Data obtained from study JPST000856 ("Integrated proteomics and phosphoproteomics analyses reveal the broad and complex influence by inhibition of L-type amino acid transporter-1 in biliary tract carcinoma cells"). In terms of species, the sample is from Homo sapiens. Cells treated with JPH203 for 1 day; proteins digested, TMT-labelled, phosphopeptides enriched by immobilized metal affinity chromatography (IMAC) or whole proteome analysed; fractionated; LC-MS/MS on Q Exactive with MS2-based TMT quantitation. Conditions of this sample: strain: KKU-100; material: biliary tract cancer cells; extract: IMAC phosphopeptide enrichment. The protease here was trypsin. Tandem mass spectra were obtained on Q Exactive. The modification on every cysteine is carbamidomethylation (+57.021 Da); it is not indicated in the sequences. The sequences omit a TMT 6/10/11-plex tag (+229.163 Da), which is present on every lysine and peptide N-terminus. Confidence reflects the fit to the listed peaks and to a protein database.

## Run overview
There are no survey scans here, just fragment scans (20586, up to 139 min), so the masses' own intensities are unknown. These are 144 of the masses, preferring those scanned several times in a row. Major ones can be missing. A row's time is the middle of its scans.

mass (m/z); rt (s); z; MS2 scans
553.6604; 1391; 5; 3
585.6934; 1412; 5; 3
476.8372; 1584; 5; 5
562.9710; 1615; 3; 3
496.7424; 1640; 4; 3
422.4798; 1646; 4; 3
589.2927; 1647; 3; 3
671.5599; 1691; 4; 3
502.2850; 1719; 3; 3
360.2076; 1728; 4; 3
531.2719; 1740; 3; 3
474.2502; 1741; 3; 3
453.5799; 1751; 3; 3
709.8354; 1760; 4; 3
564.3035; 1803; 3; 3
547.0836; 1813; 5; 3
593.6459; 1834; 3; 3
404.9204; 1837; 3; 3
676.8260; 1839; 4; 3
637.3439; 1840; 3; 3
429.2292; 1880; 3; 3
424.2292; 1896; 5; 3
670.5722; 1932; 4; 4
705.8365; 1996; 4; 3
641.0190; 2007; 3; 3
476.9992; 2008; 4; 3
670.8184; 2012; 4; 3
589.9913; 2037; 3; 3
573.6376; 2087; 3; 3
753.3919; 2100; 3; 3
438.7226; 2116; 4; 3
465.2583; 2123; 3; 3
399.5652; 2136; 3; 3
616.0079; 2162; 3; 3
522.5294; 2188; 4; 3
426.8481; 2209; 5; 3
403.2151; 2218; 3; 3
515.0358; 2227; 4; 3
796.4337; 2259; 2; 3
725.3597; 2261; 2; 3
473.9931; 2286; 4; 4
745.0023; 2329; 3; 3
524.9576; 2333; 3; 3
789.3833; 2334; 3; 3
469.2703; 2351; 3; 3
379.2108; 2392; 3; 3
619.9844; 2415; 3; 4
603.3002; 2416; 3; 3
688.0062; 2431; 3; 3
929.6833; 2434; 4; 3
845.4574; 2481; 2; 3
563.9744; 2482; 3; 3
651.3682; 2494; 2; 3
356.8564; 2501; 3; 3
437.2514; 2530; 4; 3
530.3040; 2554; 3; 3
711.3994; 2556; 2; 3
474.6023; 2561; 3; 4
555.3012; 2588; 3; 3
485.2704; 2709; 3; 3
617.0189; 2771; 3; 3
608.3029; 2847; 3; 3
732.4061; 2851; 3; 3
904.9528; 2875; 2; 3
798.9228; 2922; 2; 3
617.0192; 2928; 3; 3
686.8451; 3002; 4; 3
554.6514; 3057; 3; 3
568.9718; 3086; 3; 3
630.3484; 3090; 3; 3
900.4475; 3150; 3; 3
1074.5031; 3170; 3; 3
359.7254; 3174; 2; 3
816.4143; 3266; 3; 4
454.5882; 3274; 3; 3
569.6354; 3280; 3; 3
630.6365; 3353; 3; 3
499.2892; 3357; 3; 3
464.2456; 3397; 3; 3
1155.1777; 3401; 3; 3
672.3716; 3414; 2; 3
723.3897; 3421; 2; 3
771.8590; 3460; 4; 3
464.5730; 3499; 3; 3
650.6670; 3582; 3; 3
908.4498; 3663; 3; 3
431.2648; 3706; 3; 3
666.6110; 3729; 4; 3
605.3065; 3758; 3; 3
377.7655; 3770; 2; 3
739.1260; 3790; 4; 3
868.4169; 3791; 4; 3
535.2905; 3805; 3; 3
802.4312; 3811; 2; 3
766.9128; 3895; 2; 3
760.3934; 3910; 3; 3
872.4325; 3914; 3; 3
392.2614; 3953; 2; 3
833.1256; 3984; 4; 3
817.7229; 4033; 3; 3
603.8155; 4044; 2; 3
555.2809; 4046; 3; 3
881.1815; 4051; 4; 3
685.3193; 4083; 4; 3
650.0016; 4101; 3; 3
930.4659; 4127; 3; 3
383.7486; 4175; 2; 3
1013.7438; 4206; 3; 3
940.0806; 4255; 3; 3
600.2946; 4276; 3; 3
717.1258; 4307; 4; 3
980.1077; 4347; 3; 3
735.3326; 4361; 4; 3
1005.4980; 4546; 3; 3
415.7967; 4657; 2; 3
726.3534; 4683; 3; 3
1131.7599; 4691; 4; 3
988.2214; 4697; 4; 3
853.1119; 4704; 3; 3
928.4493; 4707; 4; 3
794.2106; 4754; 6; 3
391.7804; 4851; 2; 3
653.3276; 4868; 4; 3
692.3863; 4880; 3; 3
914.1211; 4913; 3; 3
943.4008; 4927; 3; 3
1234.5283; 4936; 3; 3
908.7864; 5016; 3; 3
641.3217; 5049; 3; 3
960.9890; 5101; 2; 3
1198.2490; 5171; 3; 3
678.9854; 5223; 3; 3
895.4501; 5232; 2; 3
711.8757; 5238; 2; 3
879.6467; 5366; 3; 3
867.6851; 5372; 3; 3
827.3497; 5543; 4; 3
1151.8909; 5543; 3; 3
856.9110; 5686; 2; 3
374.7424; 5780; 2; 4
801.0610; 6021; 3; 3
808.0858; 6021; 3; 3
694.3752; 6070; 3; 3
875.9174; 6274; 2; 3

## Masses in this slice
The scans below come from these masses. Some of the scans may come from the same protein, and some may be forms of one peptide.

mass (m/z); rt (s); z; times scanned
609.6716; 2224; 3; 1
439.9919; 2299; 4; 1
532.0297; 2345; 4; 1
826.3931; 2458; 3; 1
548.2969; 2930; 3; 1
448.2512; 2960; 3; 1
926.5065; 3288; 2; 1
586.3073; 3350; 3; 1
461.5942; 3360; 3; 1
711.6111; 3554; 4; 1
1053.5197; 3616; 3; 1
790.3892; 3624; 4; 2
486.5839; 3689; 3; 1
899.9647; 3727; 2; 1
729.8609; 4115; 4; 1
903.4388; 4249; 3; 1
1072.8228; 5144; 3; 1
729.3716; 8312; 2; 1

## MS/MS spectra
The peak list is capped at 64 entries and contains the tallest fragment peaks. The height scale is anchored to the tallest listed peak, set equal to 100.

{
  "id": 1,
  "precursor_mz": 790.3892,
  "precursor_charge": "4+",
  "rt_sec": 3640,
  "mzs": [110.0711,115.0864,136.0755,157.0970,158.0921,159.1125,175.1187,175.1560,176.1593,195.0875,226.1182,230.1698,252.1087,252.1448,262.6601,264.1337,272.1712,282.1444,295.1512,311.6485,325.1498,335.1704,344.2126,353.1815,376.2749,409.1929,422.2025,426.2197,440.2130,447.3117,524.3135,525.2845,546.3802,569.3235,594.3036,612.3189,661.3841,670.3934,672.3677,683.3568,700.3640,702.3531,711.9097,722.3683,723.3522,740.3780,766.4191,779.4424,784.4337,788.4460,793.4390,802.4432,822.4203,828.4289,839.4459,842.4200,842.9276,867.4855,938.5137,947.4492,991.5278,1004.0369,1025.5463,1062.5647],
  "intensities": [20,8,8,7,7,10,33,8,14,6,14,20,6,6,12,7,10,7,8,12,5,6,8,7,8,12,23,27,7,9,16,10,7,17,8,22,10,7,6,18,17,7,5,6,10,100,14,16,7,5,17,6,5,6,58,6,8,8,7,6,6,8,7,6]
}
Annotated peaks:
m/z 740.3780: y8
m/z 839.4459: y9
m/z 175.1187: y1
m/z 426.2197: y4
m/z 612.3189: y6
m/z 230.1698: cleaved tag
m/z 110.0711: immonium H
m/z 683.3568: y7
m/z 311.6485: b3-H3PO4(2+)
m/z 409.1929: y4-NH3
m/z 525.2845: y5
m/z 723.3522: y8-NH3
m/z 295.1512: y2-NH3
m/z 136.0755: immonium Y
m/z 594.3036: y6-H2O
m/z 842.9276: b10-H3PO4(2+) 13C
m/z 938.5137: y10
m/z 157.0970: VG internal
m/z 282.1444: PPS internal
m/z 264.1337: PPS-H2O internal
m/z 1025.5463: y11
m/z 440.2130: PPSAS internal
m/z 158.0921: y1-NH3
m/z 353.1815: PPSA internal
m/z 252.1087: GGH internal
m/z 842.4200: b10-H3PO4(2+)
m/z 195.0875: GH internal
m/z 722.3683: y8-H2O
m/z 947.4492: b6-H3PO4
m/z 822.4203: y9-NH3
Candidates, best first: {"S[Phospho]RS[Phospho]PLDKDTYPPSASVVGASVGGHR": "30%", "SRS[Phospho]PLDKDTYPPS[Phospho]ASVVGASVGGHR": "25%", "S[Phospho]RSPLDKDTYPPS[Phospho]ASVVGASVGGHR": "10%", "SRS[Phospho]PLDKDTY[Phospho]PPSASVVGASVGGHR": "10%"}
The peaks do not settle the modification site.
Protein: RNA-binding protein 15 (RBM15, Q96T37), if the peptide is right

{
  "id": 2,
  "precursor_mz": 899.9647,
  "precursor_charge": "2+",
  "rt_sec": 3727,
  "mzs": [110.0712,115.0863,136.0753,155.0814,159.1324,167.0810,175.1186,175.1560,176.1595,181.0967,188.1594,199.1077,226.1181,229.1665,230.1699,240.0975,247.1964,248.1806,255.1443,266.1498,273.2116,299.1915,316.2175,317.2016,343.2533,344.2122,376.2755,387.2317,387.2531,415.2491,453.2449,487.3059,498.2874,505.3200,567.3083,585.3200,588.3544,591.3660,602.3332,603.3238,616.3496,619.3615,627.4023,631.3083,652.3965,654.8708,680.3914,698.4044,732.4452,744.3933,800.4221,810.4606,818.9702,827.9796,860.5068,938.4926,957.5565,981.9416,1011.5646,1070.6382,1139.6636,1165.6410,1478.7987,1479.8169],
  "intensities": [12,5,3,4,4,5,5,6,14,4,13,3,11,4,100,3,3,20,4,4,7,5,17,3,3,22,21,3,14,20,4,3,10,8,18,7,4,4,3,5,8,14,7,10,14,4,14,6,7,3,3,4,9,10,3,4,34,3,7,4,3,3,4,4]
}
Annotated peaks:
m/z 230.1699: cleaved tag
m/z 957.5565: y6
m/z 344.2122: b1
m/z 376.2755: y1
m/z 415.2491: b2
m/z 316.2175: a1
m/z 619.3615: y3
m/z 387.2531: a2
m/z 631.3083: b4-H3PO4
m/z 498.2874: b3-CH4SO
m/z 505.3200: y2
m/z 732.4452: y4
m/z 1070.6382: y7
m/z 453.2449: PQLN internal
m/z 487.3059: y2-H2O
m/z 1139.6636: y8-H3PO4
m/z 602.3332: y3-NH3
m/z 860.5068: y5
m/z 744.3933: b5-H3PO4
Candidates, best first: {"NAM[Oxidation]S[Phospho]LPQLNEK": "99%"}
Protein: Cdc42 effector protein 4 (CDC42EP4, Q9H3Q1)

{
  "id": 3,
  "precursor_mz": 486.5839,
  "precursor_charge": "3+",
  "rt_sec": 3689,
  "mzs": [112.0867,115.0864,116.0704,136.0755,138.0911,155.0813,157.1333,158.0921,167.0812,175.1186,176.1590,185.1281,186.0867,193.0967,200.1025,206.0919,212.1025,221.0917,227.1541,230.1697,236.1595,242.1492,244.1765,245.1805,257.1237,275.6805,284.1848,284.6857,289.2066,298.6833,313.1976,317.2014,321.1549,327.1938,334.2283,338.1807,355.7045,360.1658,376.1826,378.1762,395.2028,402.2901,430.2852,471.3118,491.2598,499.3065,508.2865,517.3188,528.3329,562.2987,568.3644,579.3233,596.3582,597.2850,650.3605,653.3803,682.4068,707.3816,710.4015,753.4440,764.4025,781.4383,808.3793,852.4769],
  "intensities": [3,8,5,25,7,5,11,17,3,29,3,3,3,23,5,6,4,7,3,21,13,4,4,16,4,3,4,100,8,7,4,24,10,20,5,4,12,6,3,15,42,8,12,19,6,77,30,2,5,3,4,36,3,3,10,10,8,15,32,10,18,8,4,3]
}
Annotated peaks:
m/z 499.3065: b3-H3PO4
m/z 395.2028: y3
m/z 579.3233: y5
m/z 710.4015: b6-H3PO4
m/z 508.2865: y4
m/z 175.1186: y1
m/z 136.0755: immonium Y
m/z 317.2014: b1
m/z 193.0967: GY-CO internal
m/z 230.1697: cleaved tag
m/z 764.4025: y8
m/z 158.0921: y1-NH3
m/z 707.3816: y7
m/z 378.1762: y3-NH3
m/z 430.2852: b2
m/z 157.1333: AL-CO internal
m/z 653.3803: b5-H3PO4
m/z 650.3605: y6
m/z 321.1549: y2-NH3
m/z 402.2901: a2
m/z 781.4383: b7-H3PO4
m/z 289.2066: a1
m/z 221.0917: GY internal
m/z 491.2598: y4-NH3
m/z 155.0813: PG internal
m/z 200.1025: GAA internal
m/z 257.1237: GGAA internal
m/z 212.1025: PGG internal
m/z 242.1492: ALG internal
m/z 338.1807: y2
m/z 808.3793: b6
m/z 185.1281: AL internal
m/z 596.3582: b4-H3PO4
m/z 852.4769: b8-H3PO4
m/z 112.0867: immonium R-NH3
m/z 597.2850: b3
m/z 186.0867: GGA internal
m/z 562.2987: y5-NH3
Candidates, best first: {"SLS[Phospho]PGGAALGYR": "99%"}
Protein: RNA-binding protein 15 (RBM15, Q96T37)

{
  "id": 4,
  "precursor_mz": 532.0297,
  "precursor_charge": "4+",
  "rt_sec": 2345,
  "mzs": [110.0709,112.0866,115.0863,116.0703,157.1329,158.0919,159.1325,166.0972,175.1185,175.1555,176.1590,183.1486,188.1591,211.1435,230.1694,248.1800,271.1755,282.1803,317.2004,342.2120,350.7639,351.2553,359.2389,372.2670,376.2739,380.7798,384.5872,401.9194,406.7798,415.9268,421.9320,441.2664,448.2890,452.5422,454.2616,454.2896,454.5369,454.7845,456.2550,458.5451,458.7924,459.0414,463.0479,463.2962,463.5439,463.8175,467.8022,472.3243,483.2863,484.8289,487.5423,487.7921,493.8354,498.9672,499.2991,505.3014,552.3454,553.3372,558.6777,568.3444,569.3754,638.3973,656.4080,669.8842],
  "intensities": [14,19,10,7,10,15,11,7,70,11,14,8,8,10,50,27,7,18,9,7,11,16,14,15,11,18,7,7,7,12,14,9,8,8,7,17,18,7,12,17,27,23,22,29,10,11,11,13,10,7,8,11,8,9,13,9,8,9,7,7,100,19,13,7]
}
Annotated peaks: nothing assigned
Candidates, best first: no peptide assigned

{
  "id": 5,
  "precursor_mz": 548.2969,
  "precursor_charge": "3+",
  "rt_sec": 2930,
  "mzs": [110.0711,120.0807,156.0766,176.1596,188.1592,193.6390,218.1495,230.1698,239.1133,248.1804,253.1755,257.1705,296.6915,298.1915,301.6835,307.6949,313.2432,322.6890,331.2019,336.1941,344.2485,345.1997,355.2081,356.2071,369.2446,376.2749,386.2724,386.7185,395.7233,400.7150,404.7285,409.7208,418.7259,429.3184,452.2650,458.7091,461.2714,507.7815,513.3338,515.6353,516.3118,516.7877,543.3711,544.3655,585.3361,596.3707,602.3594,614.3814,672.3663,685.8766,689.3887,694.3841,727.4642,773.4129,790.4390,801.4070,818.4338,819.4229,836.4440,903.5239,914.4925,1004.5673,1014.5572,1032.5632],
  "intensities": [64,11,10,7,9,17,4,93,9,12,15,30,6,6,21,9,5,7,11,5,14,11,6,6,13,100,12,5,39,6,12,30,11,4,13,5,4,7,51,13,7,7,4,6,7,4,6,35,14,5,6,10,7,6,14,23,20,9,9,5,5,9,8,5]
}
Annotated peaks:
m/z 376.2749: y1
m/z 230.1698: cleaved tag
m/z 110.0711: immonium H
m/z 513.3338: y2
m/z 614.3814: y3
m/z 257.1705: y2(2+)
m/z 409.7208: b5-H3PO4(2+)
m/z 301.6835: b3-H3PO4(2+)
m/z 818.4338: b5-H3PO4
m/z 193.6390: b1(2+)
m/z 515.6353: p-H3PO4(3+)
m/z 386.2724: b1
m/z 345.1997: b4-H3PO4(2+)
m/z 120.0807: immonium F
m/z 239.1133: TH internal
m/z 307.6949: y3(2+)
m/z 516.3118: b2-NH3
m/z 516.7877: b7-H3PO4(2+)
m/z 727.4642: y4
m/z 689.3887: b4-H3PO4
m/z 602.3594: b3-H3PO4
m/z 1032.5632: b7-H3PO4
m/z 458.7091: b5(2+)
m/z 596.3707: y3-H2O
Candidates, best first: {"RFS[Phospho]SEITHK": "95%"}
Protein: E3 ubiquitin-protein ligase UBR2 (UBR2, Q8IWV8)

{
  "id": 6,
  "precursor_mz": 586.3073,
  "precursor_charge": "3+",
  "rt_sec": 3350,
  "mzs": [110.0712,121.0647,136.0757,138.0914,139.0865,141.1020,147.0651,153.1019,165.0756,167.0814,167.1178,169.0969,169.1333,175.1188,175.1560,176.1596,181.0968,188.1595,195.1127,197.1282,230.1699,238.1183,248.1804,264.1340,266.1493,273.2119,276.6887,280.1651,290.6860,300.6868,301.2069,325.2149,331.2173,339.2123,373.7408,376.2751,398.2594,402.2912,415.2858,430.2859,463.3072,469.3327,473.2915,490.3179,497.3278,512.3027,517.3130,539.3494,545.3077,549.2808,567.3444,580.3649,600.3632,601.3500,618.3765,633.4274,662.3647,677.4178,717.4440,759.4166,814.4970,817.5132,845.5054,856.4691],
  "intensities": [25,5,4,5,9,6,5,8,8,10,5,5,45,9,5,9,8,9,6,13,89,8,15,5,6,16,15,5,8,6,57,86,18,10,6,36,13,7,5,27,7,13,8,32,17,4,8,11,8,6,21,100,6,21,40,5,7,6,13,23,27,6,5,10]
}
Annotated peaks: nothing assigned
Candidates, best first: no confident match

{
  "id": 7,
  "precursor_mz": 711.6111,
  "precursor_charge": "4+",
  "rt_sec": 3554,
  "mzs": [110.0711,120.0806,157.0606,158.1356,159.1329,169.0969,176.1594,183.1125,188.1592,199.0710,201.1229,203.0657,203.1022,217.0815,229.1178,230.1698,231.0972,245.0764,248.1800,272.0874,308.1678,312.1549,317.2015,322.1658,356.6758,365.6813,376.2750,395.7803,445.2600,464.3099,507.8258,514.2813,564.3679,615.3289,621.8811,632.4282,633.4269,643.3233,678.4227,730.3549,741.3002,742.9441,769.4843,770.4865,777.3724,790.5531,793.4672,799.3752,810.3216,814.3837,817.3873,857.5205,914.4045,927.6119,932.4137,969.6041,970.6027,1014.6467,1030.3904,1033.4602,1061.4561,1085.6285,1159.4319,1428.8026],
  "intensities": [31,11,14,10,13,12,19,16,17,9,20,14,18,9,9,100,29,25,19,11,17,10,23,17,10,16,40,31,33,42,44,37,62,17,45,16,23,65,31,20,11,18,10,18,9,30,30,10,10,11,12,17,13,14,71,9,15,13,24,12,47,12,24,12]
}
Annotated peaks:
m/z 230.1698: cleaved tag
m/z 932.4137: b7-H3PO4
m/z 643.3233: b4-H3PO4
m/z 564.3679: y6(2+)
m/z 1061.4561: b8-H3PO4
m/z 621.8811: y7(2+)
m/z 507.8258: y5(2+)
m/z 464.3099: y4(2+)
m/z 376.2750: y1
m/z 514.2813: b3-H3PO4
m/z 445.2600: b2
m/z 395.7803: y3(2+)
m/z 110.0711: immonium H
m/z 678.4227: y8(2+)
m/z 790.5531: y3
m/z 793.4672: y10(2+)
m/z 231.0972: TE internal
m/z 245.0764: DE internal
m/z 1159.4319: b8
m/z 1030.3904: b7
m/z 317.2015: b1
m/z 201.1229: VT internal
m/z 730.3549: b5-H3PO4
m/z 203.1022: TE-CO internal
m/z 742.9441: y9(2+)
m/z 183.1125: VT-H2O internal
m/z 927.6119: y4
m/z 203.0657: SD internal
m/z 1014.6467: y5
m/z 817.3873: b6-H3PO4
m/z 741.3002: b4
m/z 810.3216: b5-H2O
m/z 229.1178: EV internal
m/z 199.0710: ES-H2O internal
m/z 217.0815: ES internal
Candidates, best first: {"SQS[Phospho]ESSDEVTELDLSHGKK": "99%"}
Protein: C2 domain-containing protein 5 (C2CD5, Q86YS7)

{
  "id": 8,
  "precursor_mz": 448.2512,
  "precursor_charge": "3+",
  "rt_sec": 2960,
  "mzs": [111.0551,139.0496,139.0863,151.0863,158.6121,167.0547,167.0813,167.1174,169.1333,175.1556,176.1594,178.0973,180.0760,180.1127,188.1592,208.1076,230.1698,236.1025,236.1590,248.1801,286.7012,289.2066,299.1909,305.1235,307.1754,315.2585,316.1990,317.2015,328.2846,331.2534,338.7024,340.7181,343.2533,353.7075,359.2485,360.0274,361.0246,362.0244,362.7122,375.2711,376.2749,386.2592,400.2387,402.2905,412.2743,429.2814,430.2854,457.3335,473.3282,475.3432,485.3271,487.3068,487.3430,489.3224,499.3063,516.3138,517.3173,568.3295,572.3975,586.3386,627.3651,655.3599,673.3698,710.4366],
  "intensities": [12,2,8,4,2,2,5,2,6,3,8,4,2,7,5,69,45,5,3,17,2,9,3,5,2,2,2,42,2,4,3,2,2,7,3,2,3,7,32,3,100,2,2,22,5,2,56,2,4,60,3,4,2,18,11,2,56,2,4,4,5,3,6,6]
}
Annotated peaks:
m/z 376.2749: y1
m/z 475.3432: y2
m/z 430.2854: b2
m/z 517.3173: b3
m/z 230.1698: cleaved tag
m/z 317.2015: b1
m/z 402.2905: a2
m/z 489.3224: a3
m/z 499.3063: b3-H2O
m/z 289.2066: a1
m/z 673.3698: b5-H3PO4
m/z 412.2743: b2-H2O
m/z 572.3975: y3
m/z 586.3386: b4-H2O
m/z 359.2485: y1-NH3
m/z 457.3335: y2-H2O
m/z 286.7012: y3(2+)
Candidates, best first: {"SLSSS[Phospho]PVK": "85%", "SLSS[Phospho]SPVK": "10%"}
The peaks do not settle the modification site.
Protein: Cdc42 effector protein 4 (CDC42EP4, Q9H3Q1)

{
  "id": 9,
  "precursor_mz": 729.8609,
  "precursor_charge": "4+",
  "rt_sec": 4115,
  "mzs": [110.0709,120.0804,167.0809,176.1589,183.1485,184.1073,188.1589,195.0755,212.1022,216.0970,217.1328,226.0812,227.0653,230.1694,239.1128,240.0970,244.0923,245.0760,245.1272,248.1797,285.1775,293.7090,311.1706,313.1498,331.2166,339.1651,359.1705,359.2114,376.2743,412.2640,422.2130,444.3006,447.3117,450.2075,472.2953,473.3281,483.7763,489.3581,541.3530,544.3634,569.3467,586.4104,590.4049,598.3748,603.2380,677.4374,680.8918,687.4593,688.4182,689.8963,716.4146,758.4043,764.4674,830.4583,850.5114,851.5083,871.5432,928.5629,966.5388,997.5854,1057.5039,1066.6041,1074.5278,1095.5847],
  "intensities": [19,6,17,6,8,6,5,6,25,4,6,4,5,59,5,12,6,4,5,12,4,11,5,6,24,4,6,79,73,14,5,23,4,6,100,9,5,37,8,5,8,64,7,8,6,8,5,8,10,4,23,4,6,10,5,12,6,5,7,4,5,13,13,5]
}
Annotated peaks:
m/z 472.2953: b2
m/z 359.2114: b1
m/z 376.2743: y1
m/z 586.4104: y3
m/z 230.1694: cleaved tag
m/z 489.3581: y2
m/z 212.1022: PN internal
m/z 331.2166: a1
m/z 716.4146: b4
m/z 444.3006: a2
m/z 110.0709: immonium H
m/z 1074.5278: b7
m/z 293.7090: y3(2+)
m/z 830.4583: b5
m/z 688.4182: a4
m/z 569.3467: b3
m/z 541.3530: a3
m/z 687.4593: y4
m/z 871.5432: y6
m/z 313.1498: PNT internal
m/z 217.1328: PF-CO internal
m/z 120.0804: immonium F
m/z 184.1073: PN-CO internal
m/z 450.2075: PNTH internal
m/z 244.0923: NE internal
m/z 359.1705: PFN internal
m/z 603.2380: PFNED internal
m/z 928.5629: y7
m/z 227.0653: ED-H2O internal
m/z 245.1272: PF internal
m/z 239.1128: TH internal
m/z 1057.5039: b7-NH3
m/z 226.0812: NE-H2O internal
m/z 245.0760: ED internal
m/z 216.0970: NT internal
m/z 997.5854: y8-H3PO4
Candidates, best first: {"EIPFNEDPNPNTHSS[Phospho]GPSTPLK": "40%", "EIPFNEDPNPNT[Phospho]HSSGPSTPLK": "30%", "EIPFNEDPNPNTHS[Phospho]SGPSTPLK": "30%"}
The peaks do not settle the modification site.
Protein: C2 domain-containing protein 5 (C2CD5, Q86YS7)

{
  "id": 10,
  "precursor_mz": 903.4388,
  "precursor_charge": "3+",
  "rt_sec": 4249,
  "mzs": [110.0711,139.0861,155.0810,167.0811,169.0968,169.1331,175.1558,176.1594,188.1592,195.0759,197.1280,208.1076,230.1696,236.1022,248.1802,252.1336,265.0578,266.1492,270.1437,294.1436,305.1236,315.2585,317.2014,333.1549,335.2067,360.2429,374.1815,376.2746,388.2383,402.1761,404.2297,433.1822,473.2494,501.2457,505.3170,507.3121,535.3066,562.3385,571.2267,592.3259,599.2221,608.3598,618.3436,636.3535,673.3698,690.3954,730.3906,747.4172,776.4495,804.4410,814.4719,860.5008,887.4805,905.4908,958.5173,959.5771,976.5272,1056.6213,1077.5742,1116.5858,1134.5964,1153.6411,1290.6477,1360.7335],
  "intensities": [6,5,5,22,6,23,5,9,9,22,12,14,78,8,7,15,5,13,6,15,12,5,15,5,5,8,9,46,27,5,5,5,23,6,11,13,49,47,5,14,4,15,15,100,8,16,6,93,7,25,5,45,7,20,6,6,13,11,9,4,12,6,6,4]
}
Annotated peaks:
m/z 636.3535: b4
m/z 747.4172: y5
m/z 230.1696: cleaved tag
m/z 535.3066: b3
m/z 562.3385: y3
m/z 376.2746: y1
m/z 860.5008: y6
m/z 388.2383: b2
m/z 804.4410: b6
m/z 169.1331: PV-CO internal
m/z 905.4908: b7
m/z 690.3954: y4
m/z 608.3598: a4
m/z 618.3436: b4-H2O
m/z 317.2014: b1
m/z 252.1336: TPA-H2O internal
m/z 507.3121: a3
m/z 976.5272: b8
m/z 1134.5964: b10
m/z 197.1280: PV internal
m/z 1056.6213: y8
m/z 505.3170: y2
m/z 1077.5742: b9
m/z 673.3698: y4-NH3
m/z 360.2429: a2
m/z 776.4495: a6
m/z 887.4805: b7-H2O
m/z 1290.6477: b12-H3PO4
m/z 169.0968: PA internal
m/z 730.3906: y5-NH3
m/z 958.5173: b8-H2O
m/z 270.1437: TPA internal
m/z 959.5771: y7
m/z 265.0578: S[Phospho]P internal
m/z 1116.5858: b10-H2O
Candidates, best first: {"SAFTPATATGSS[Phospho]PS[Phospho]PVLGQGEK": "85%", "SAFTPATATGS[Phospho]SPS[Phospho]PVLGQGEK": "15%"}
The peaks do not settle the modification site.
Protein: Intersectin-1 (ITSN1, Q15811)

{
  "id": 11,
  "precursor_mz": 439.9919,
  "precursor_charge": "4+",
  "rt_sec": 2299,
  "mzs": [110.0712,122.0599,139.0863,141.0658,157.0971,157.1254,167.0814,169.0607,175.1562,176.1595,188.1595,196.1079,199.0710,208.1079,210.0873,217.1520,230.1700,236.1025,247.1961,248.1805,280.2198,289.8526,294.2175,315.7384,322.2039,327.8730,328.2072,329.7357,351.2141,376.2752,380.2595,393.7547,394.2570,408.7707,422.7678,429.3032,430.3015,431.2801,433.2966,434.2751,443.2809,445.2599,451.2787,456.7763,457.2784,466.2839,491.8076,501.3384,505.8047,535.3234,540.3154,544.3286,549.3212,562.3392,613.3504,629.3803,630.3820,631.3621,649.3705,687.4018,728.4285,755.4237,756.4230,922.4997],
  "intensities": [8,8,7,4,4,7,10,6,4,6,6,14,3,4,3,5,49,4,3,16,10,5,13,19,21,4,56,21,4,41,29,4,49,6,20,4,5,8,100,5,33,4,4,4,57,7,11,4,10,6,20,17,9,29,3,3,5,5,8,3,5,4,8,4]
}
Annotated peaks:
m/z 433.2966: y2
m/z 457.2784: b5-H3PO4(2+)
m/z 230.1700: cleaved tag
m/z 394.2570: b3(2+)
m/z 376.2752: y1
m/z 562.3392: y3
m/z 329.7357: b2(2+)
m/z 422.7678: b4(2+)
m/z 544.3286: y3-H2O
m/z 294.2175: b1(2+)
m/z 505.8047: b6-H3PO4(2+)
m/z 549.3212: b7-H3PO4(2+)
m/z 649.3705: y4
m/z 217.1520: y2(2+)
m/z 631.3621: y4-H2O
Candidates, best first: {"KAEGS[Phospho]PSEGK": "99%"}
Protein: Ribosome-binding protein 1 (RRBP1, Q9P2E9)

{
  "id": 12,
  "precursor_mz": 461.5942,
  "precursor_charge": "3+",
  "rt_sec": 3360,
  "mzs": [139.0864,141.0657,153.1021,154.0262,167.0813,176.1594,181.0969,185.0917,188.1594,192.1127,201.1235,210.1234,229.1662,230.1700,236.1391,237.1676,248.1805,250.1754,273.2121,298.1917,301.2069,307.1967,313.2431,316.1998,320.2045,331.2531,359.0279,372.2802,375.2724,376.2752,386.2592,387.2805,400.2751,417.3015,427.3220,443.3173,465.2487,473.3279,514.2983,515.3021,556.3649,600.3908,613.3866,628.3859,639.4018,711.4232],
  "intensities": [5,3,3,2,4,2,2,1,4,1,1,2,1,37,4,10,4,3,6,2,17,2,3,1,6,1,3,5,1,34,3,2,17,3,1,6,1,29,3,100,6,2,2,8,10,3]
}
Annotated peaks:
m/z 515.3021: b3
m/z 230.1700: cleaved tag
m/z 376.2752: y1
m/z 473.3279: y2
m/z 301.2069: b1
m/z 400.2751: b2
m/z 237.1676: y2(2+)
m/z 628.3859: b4
m/z 273.2121: a1
m/z 556.3649: y3-H3PO4
m/z 372.2802: a2
m/z 711.4232: b5-H2O
m/z 600.3908: a4
Candidates, best first: {"AVDITT[Phospho]PK": "85%", "AVDIT[Phospho]TPK": "15%"}
The peaks do not settle the modification site.
Protein: PC4 and SFRS1-interacting protein (PSIP1, O75475)

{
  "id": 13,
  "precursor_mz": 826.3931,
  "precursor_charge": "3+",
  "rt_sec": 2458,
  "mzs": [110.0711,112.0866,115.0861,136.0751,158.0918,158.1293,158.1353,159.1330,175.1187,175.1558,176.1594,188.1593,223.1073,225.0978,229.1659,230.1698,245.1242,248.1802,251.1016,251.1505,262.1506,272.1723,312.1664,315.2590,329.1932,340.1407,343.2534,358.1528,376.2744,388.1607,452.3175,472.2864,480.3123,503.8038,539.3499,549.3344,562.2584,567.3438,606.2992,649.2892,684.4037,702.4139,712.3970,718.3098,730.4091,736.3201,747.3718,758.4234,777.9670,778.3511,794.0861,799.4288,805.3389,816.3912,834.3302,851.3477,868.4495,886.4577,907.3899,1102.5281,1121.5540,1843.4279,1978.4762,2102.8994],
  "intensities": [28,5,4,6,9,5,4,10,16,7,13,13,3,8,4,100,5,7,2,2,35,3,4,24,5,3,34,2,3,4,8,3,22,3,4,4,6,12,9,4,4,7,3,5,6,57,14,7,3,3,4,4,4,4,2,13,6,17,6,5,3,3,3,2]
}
Annotated peaks:
m/z 230.1698: cleaved tag
m/z 736.3201: y8
m/z 262.1506: y2
m/z 343.2534: b1
m/z 110.0711: immonium H
m/z 315.2590: a1
m/z 480.3123: b2
m/z 886.4577: b6-H3PO4
m/z 175.1187: y1
m/z 747.3718: y13(2+)
m/z 851.3477: y9
m/z 567.3438: b3
m/z 158.0918: y1-NH3
m/z 225.0978: HS internal
m/z 452.3175: a2
m/z 702.4139: a4
m/z 758.4234: PSTKN[Deamidated] internal
m/z 730.4091: b4
m/z 136.0751: immonium Y
m/z 562.2584: y6
m/z 718.3098: y8-H2O
m/z 245.1242: y2-NH3
m/z 112.0866: immonium R-NH3
m/z 539.3499: a3
m/z 799.4288: b5-H3PO4
m/z 649.2892: y7
m/z 388.1607: HSY internal
m/z 549.3344: b3-H2O
m/z 712.3970: b4-H2O
m/z 223.1073: SY-CO internal
m/z 251.1016: SY internal
Candidates, best first: {"LHSYS[Phospho]SPSTKN[Deamidated]SSGGGESR": "90%"}
Protein: RNA-binding protein 15 (RBM15, Q96T37)

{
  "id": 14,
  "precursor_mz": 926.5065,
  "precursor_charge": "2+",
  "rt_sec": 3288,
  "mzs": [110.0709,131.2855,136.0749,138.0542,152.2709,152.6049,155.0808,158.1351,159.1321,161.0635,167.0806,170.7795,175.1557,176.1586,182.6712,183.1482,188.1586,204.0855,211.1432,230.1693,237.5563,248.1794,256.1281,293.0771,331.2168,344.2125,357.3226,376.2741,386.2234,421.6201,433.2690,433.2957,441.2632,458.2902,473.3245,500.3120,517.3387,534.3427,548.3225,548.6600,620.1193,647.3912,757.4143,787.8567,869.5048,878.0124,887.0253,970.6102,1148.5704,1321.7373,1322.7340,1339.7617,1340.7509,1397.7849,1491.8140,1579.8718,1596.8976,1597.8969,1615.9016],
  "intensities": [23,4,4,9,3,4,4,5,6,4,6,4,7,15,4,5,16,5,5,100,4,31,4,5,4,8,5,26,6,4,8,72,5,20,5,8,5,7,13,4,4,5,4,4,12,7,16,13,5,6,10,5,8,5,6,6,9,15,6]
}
Annotated peaks:
m/z 230.1693: cleaved tag
m/z 433.2957: y2
m/z 376.2741: y1
m/z 548.3225: y3
m/z 970.6102: y7
m/z 344.2125: b1
m/z 500.3120: b2
m/z 1321.7373: b10-H3PO4
m/z 647.3912: y4
Candidates, best first: {"NRSNT[Phospho]PILVDGK": "75%", "NRS[Phospho]NTPILVDGK": "25%"}
The peaks do not settle the modification site.
Protein: Glucose-6-phosphate isomerase (GPI, P06744)

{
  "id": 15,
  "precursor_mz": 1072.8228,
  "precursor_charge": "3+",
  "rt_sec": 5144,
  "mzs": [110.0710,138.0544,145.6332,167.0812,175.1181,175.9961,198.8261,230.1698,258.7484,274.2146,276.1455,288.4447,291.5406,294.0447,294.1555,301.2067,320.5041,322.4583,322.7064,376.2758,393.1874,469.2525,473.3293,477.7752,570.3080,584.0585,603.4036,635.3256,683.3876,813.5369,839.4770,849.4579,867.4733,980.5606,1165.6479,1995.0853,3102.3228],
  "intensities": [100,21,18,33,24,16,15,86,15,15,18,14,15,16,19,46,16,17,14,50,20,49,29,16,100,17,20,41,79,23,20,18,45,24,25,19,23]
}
Annotated peaks:
m/z 570.3080: b4
m/z 110.0710: immonium H
m/z 230.1698: cleaved tag
m/z 683.3876: b5
m/z 469.2525: y5-H3PO4
m/z 301.2067: b1
m/z 867.4733: b7
m/z 175.1181: y1
m/z 980.5606: b8
m/z 839.4770: a7
m/z 393.1874: PSHA internal
m/z 849.4579: b7-H2O
Candidates, best first: {"AGPDLPSLPSHALEDEGWAAAAPS[Phospho]PGS[Phospho]AR": "60%", "AGPDLPSLPS[Phospho]HALEDEGWAAAAPSPGS[Phospho]AR": "25%"}
The peaks do not settle the modification site.
Protein: Cdc42 effector protein 4 (CDC42EP4, Q9H3Q1)

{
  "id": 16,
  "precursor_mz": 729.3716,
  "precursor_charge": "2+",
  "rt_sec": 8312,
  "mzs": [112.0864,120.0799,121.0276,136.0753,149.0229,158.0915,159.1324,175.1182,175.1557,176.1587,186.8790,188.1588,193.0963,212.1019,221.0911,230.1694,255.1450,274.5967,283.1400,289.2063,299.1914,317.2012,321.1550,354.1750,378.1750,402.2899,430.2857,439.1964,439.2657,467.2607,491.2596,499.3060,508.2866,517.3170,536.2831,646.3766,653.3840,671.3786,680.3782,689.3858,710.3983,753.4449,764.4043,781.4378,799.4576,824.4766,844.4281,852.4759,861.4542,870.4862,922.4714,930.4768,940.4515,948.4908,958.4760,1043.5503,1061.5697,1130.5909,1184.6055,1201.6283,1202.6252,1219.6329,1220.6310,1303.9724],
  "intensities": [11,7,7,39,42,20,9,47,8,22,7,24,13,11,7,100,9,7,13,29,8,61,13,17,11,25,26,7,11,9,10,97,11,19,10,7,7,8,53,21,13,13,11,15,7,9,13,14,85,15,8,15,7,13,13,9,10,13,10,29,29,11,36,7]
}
Same neutral mass as scan 3, in a different charge state, but 77 min later. Shared peaks include that scan's b1, b2, y1, y4 and y8.
Annotated peaks:
m/z 230.1694: cleaved tag
m/z 499.3060: b3-H3PO4
m/z 861.4542: y9
m/z 317.2012: b1
m/z 680.3782: p-H3PO4(2+)
m/z 175.1182: y1
m/z 136.0753: immonium Y
m/z 289.2063: a1
m/z 430.2857: b2
m/z 402.2899: a2
m/z 158.0915: y1-NH3
m/z 354.1750: PGGAA internal
m/z 781.4378: b7-H3PO4
m/z 930.4768: y10-H3PO4
m/z 852.4759: b8-H3PO4
m/z 193.0963: GY-CO internal
m/z 844.4281: y9-NH3
m/z 321.1550: y2-NH3
m/z 283.1400: PGGA internal
m/z 710.3983: b6-H3PO4
m/z 764.4043: y8
m/z 112.0864: immonium R-NH3
m/z 378.1750: y3-NH3
m/z 212.1019: PGG internal
m/z 508.2866: y4
m/z 491.2596: y4-NH3
m/z 1043.5503: y11-H3PO4
m/z 467.2607: PGGAAL internal
m/z 221.0911: GY internal
m/z 653.3840: b5-H3PO4
Candidates, best first: {"SLS[Phospho]PGGAALGYR": "99%"}
Protein: RNA-binding protein 15 (RBM15, Q96T37)

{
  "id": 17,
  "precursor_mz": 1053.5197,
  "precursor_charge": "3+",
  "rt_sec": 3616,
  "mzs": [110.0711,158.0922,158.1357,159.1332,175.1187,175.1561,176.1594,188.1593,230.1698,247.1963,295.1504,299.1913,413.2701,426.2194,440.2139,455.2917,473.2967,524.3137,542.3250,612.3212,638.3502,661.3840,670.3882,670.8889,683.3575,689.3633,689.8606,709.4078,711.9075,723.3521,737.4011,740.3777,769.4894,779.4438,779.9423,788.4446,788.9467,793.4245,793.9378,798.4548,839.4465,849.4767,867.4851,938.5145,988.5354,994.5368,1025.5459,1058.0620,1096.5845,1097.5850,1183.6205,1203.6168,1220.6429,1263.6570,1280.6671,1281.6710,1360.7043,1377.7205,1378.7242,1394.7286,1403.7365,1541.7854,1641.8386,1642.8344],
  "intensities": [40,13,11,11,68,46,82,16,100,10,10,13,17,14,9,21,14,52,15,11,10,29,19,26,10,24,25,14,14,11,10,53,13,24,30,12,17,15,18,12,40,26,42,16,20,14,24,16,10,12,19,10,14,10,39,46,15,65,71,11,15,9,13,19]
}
Annotated peaks:
m/z 230.1698: cleaved tag
m/z 1378.7242: y15 13C
m/z 175.1187: y1
m/z 1377.7205: y15
m/z 740.3777: y8
m/z 1281.6710: y14 13C
m/z 867.4851: b6-H3PO4
m/z 839.4465: y9
m/z 110.0711: immonium H
m/z 1280.6671: y14
m/z 670.8889: b8-H3PO4(2+) 13C
m/z 689.8606: y15(2+) 13C
m/z 689.3633: y15(2+)
m/z 1025.5459: y11
m/z 455.2917: b2-H3PO4
m/z 670.3882: b8-H3PO4(2+)
m/z 1183.6205: y13
m/z 938.5145: y10
m/z 542.3250: b3-H3PO4
m/z 1360.7043: y15-NH3
m/z 426.2194: y4
m/z 158.0922: y1-NH3
m/z 1097.5850: y12 13C
m/z 798.4548: PLDKD internal
m/z 612.3212: y6
m/z 723.3521: y8-NH3
m/z 295.1504: y2-NH3
m/z 1096.5845: y12
m/z 683.3575: y7
m/z 440.2139: PPSAS internal
Candidates, best first: {"S[Phospho]RSPLDKDT[Phospho]YPPSASVVGASVGGHR": "40%", "SRS[Phospho]PLDKDT[Phospho]YPPSASVVGASVGGHR": "20%", "S[Phospho]RSPLDKDTY[Phospho]PPSASVVGASVGGHR": "20%", "SRS[Phospho]PLDKDTY[Phospho]PPSASVVGASVGGHR": "15%"}
The peaks do not settle the modification site.
Protein: RNA-binding protein 15 (RBM15, Q96T37)

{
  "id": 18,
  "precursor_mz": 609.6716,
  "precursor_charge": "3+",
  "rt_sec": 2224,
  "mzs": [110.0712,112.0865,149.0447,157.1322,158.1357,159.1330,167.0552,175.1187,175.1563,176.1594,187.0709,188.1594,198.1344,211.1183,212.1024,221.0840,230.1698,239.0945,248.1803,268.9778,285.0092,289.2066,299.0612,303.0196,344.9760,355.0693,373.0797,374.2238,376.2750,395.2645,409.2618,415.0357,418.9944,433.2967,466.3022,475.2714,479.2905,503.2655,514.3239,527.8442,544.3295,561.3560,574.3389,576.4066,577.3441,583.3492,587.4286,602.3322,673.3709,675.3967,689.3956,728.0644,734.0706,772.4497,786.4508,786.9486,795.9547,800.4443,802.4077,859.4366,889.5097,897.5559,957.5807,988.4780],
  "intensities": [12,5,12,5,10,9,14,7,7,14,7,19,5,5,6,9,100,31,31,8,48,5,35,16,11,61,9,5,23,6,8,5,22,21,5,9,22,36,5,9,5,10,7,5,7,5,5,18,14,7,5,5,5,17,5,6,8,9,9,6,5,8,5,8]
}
Annotated peaks:
m/z 230.1698: cleaved tag
m/z 376.2750: y1
m/z 479.2905: b5-H3PO4(2+)
m/z 433.2967: y2
m/z 772.4497: y5
m/z 561.3560: y3
m/z 409.2618: b3(2+)
m/z 675.3967: y4
m/z 957.5807: b5-H3PO4
m/z 587.4286: b1
m/z 544.3295: y3-NH3
Candidates, best first: {"KTEGT[Phospho]PNQGK": "90%"}
Protein: Ribosome-binding protein 1 (RRBP1, Q9P2E9)

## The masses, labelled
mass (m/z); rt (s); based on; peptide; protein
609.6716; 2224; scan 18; KTEGT[Phospho]PNQGK; RRBP1
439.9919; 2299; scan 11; KAEGS[Phospho]PSEGK; RRBP1
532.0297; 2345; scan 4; unassigned; -
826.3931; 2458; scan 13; LHSYS[Phospho]SPSTKN[Deamidated]SSGGGESR; RBM15
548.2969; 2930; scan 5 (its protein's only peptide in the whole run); RFS[Phospho]SEITHK; UBR2 (rests on one peptide)
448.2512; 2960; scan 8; SLSSS[Phospho]PVK (site uncertain); CDC42EP4
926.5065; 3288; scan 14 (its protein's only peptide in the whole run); NRSNT[Phospho]PILVDGK (site uncertain); GPI (rests on one peptide)
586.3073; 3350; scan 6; unassigned; -
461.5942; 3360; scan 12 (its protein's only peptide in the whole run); AVDITT[Phospho]PK (site uncertain); PSIP1 (rests on one peptide)
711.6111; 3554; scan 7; SQS[Phospho]ESSDEVTELDLSHGKK; C2CD5
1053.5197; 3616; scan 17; S[Phospho]RSPLDKDT[Phospho]YPPSASVVGASVGGHR (site uncertain); RBM15
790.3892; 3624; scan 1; S[Phospho]RS[Phospho]PLDKDTYPPSASVVGASVGGHR (only a guess); RBM15, if the peptide is right
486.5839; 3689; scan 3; SLS[Phospho]PGGAALGYR; RBM15
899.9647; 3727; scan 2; NAM[Oxidation]S[Phospho]LPQLNEK; CDC42EP4
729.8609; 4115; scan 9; EIPFNEDPNPNTHSS[Phospho]GPSTPLK (site uncertain); C2CD5
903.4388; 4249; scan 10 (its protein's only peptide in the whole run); SAFTPATATGSS[Phospho]PS[Phospho]PVLGQGEK (site uncertain); ITSN1 (rests on one peptide)
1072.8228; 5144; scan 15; AGPDLPSLPSHALEDEGWAAAAPS[Phospho]PGS[Phospho]AR (site uncertain); CDC42EP4
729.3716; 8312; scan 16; SLS[Phospho]PGGAALGYR; RBM15

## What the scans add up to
- Scans 2, 8 and 15: 3 peptides of Cdc42 effector protein 4 (CDC42EP4, Q9H3Q1). These scans cover residues 115-125, 138-145 and 269-297 of its 356 residues.
- Scans 3, 13, 16 and 17: 3 peptides of RNA-binding protein 15 (RBM15, Q96T37). These scans cover residues 123-141, 257-281 and 292-303 of its 977 residues. Scan 1 may belong here too.
- Scans 7 and 9: 2 peptides of C2 domain-containing protein 5 (C2CD5, Q86YS7). These scans cover residues 267-288 and 657-675 of its 1000 residues.
- Scans 11 and 18: 2 peptides of Ribosome-binding protein 1 (RRBP1, Q9P2E9). These scans cover residues 231-240 and 569-578 of its 1410 residues.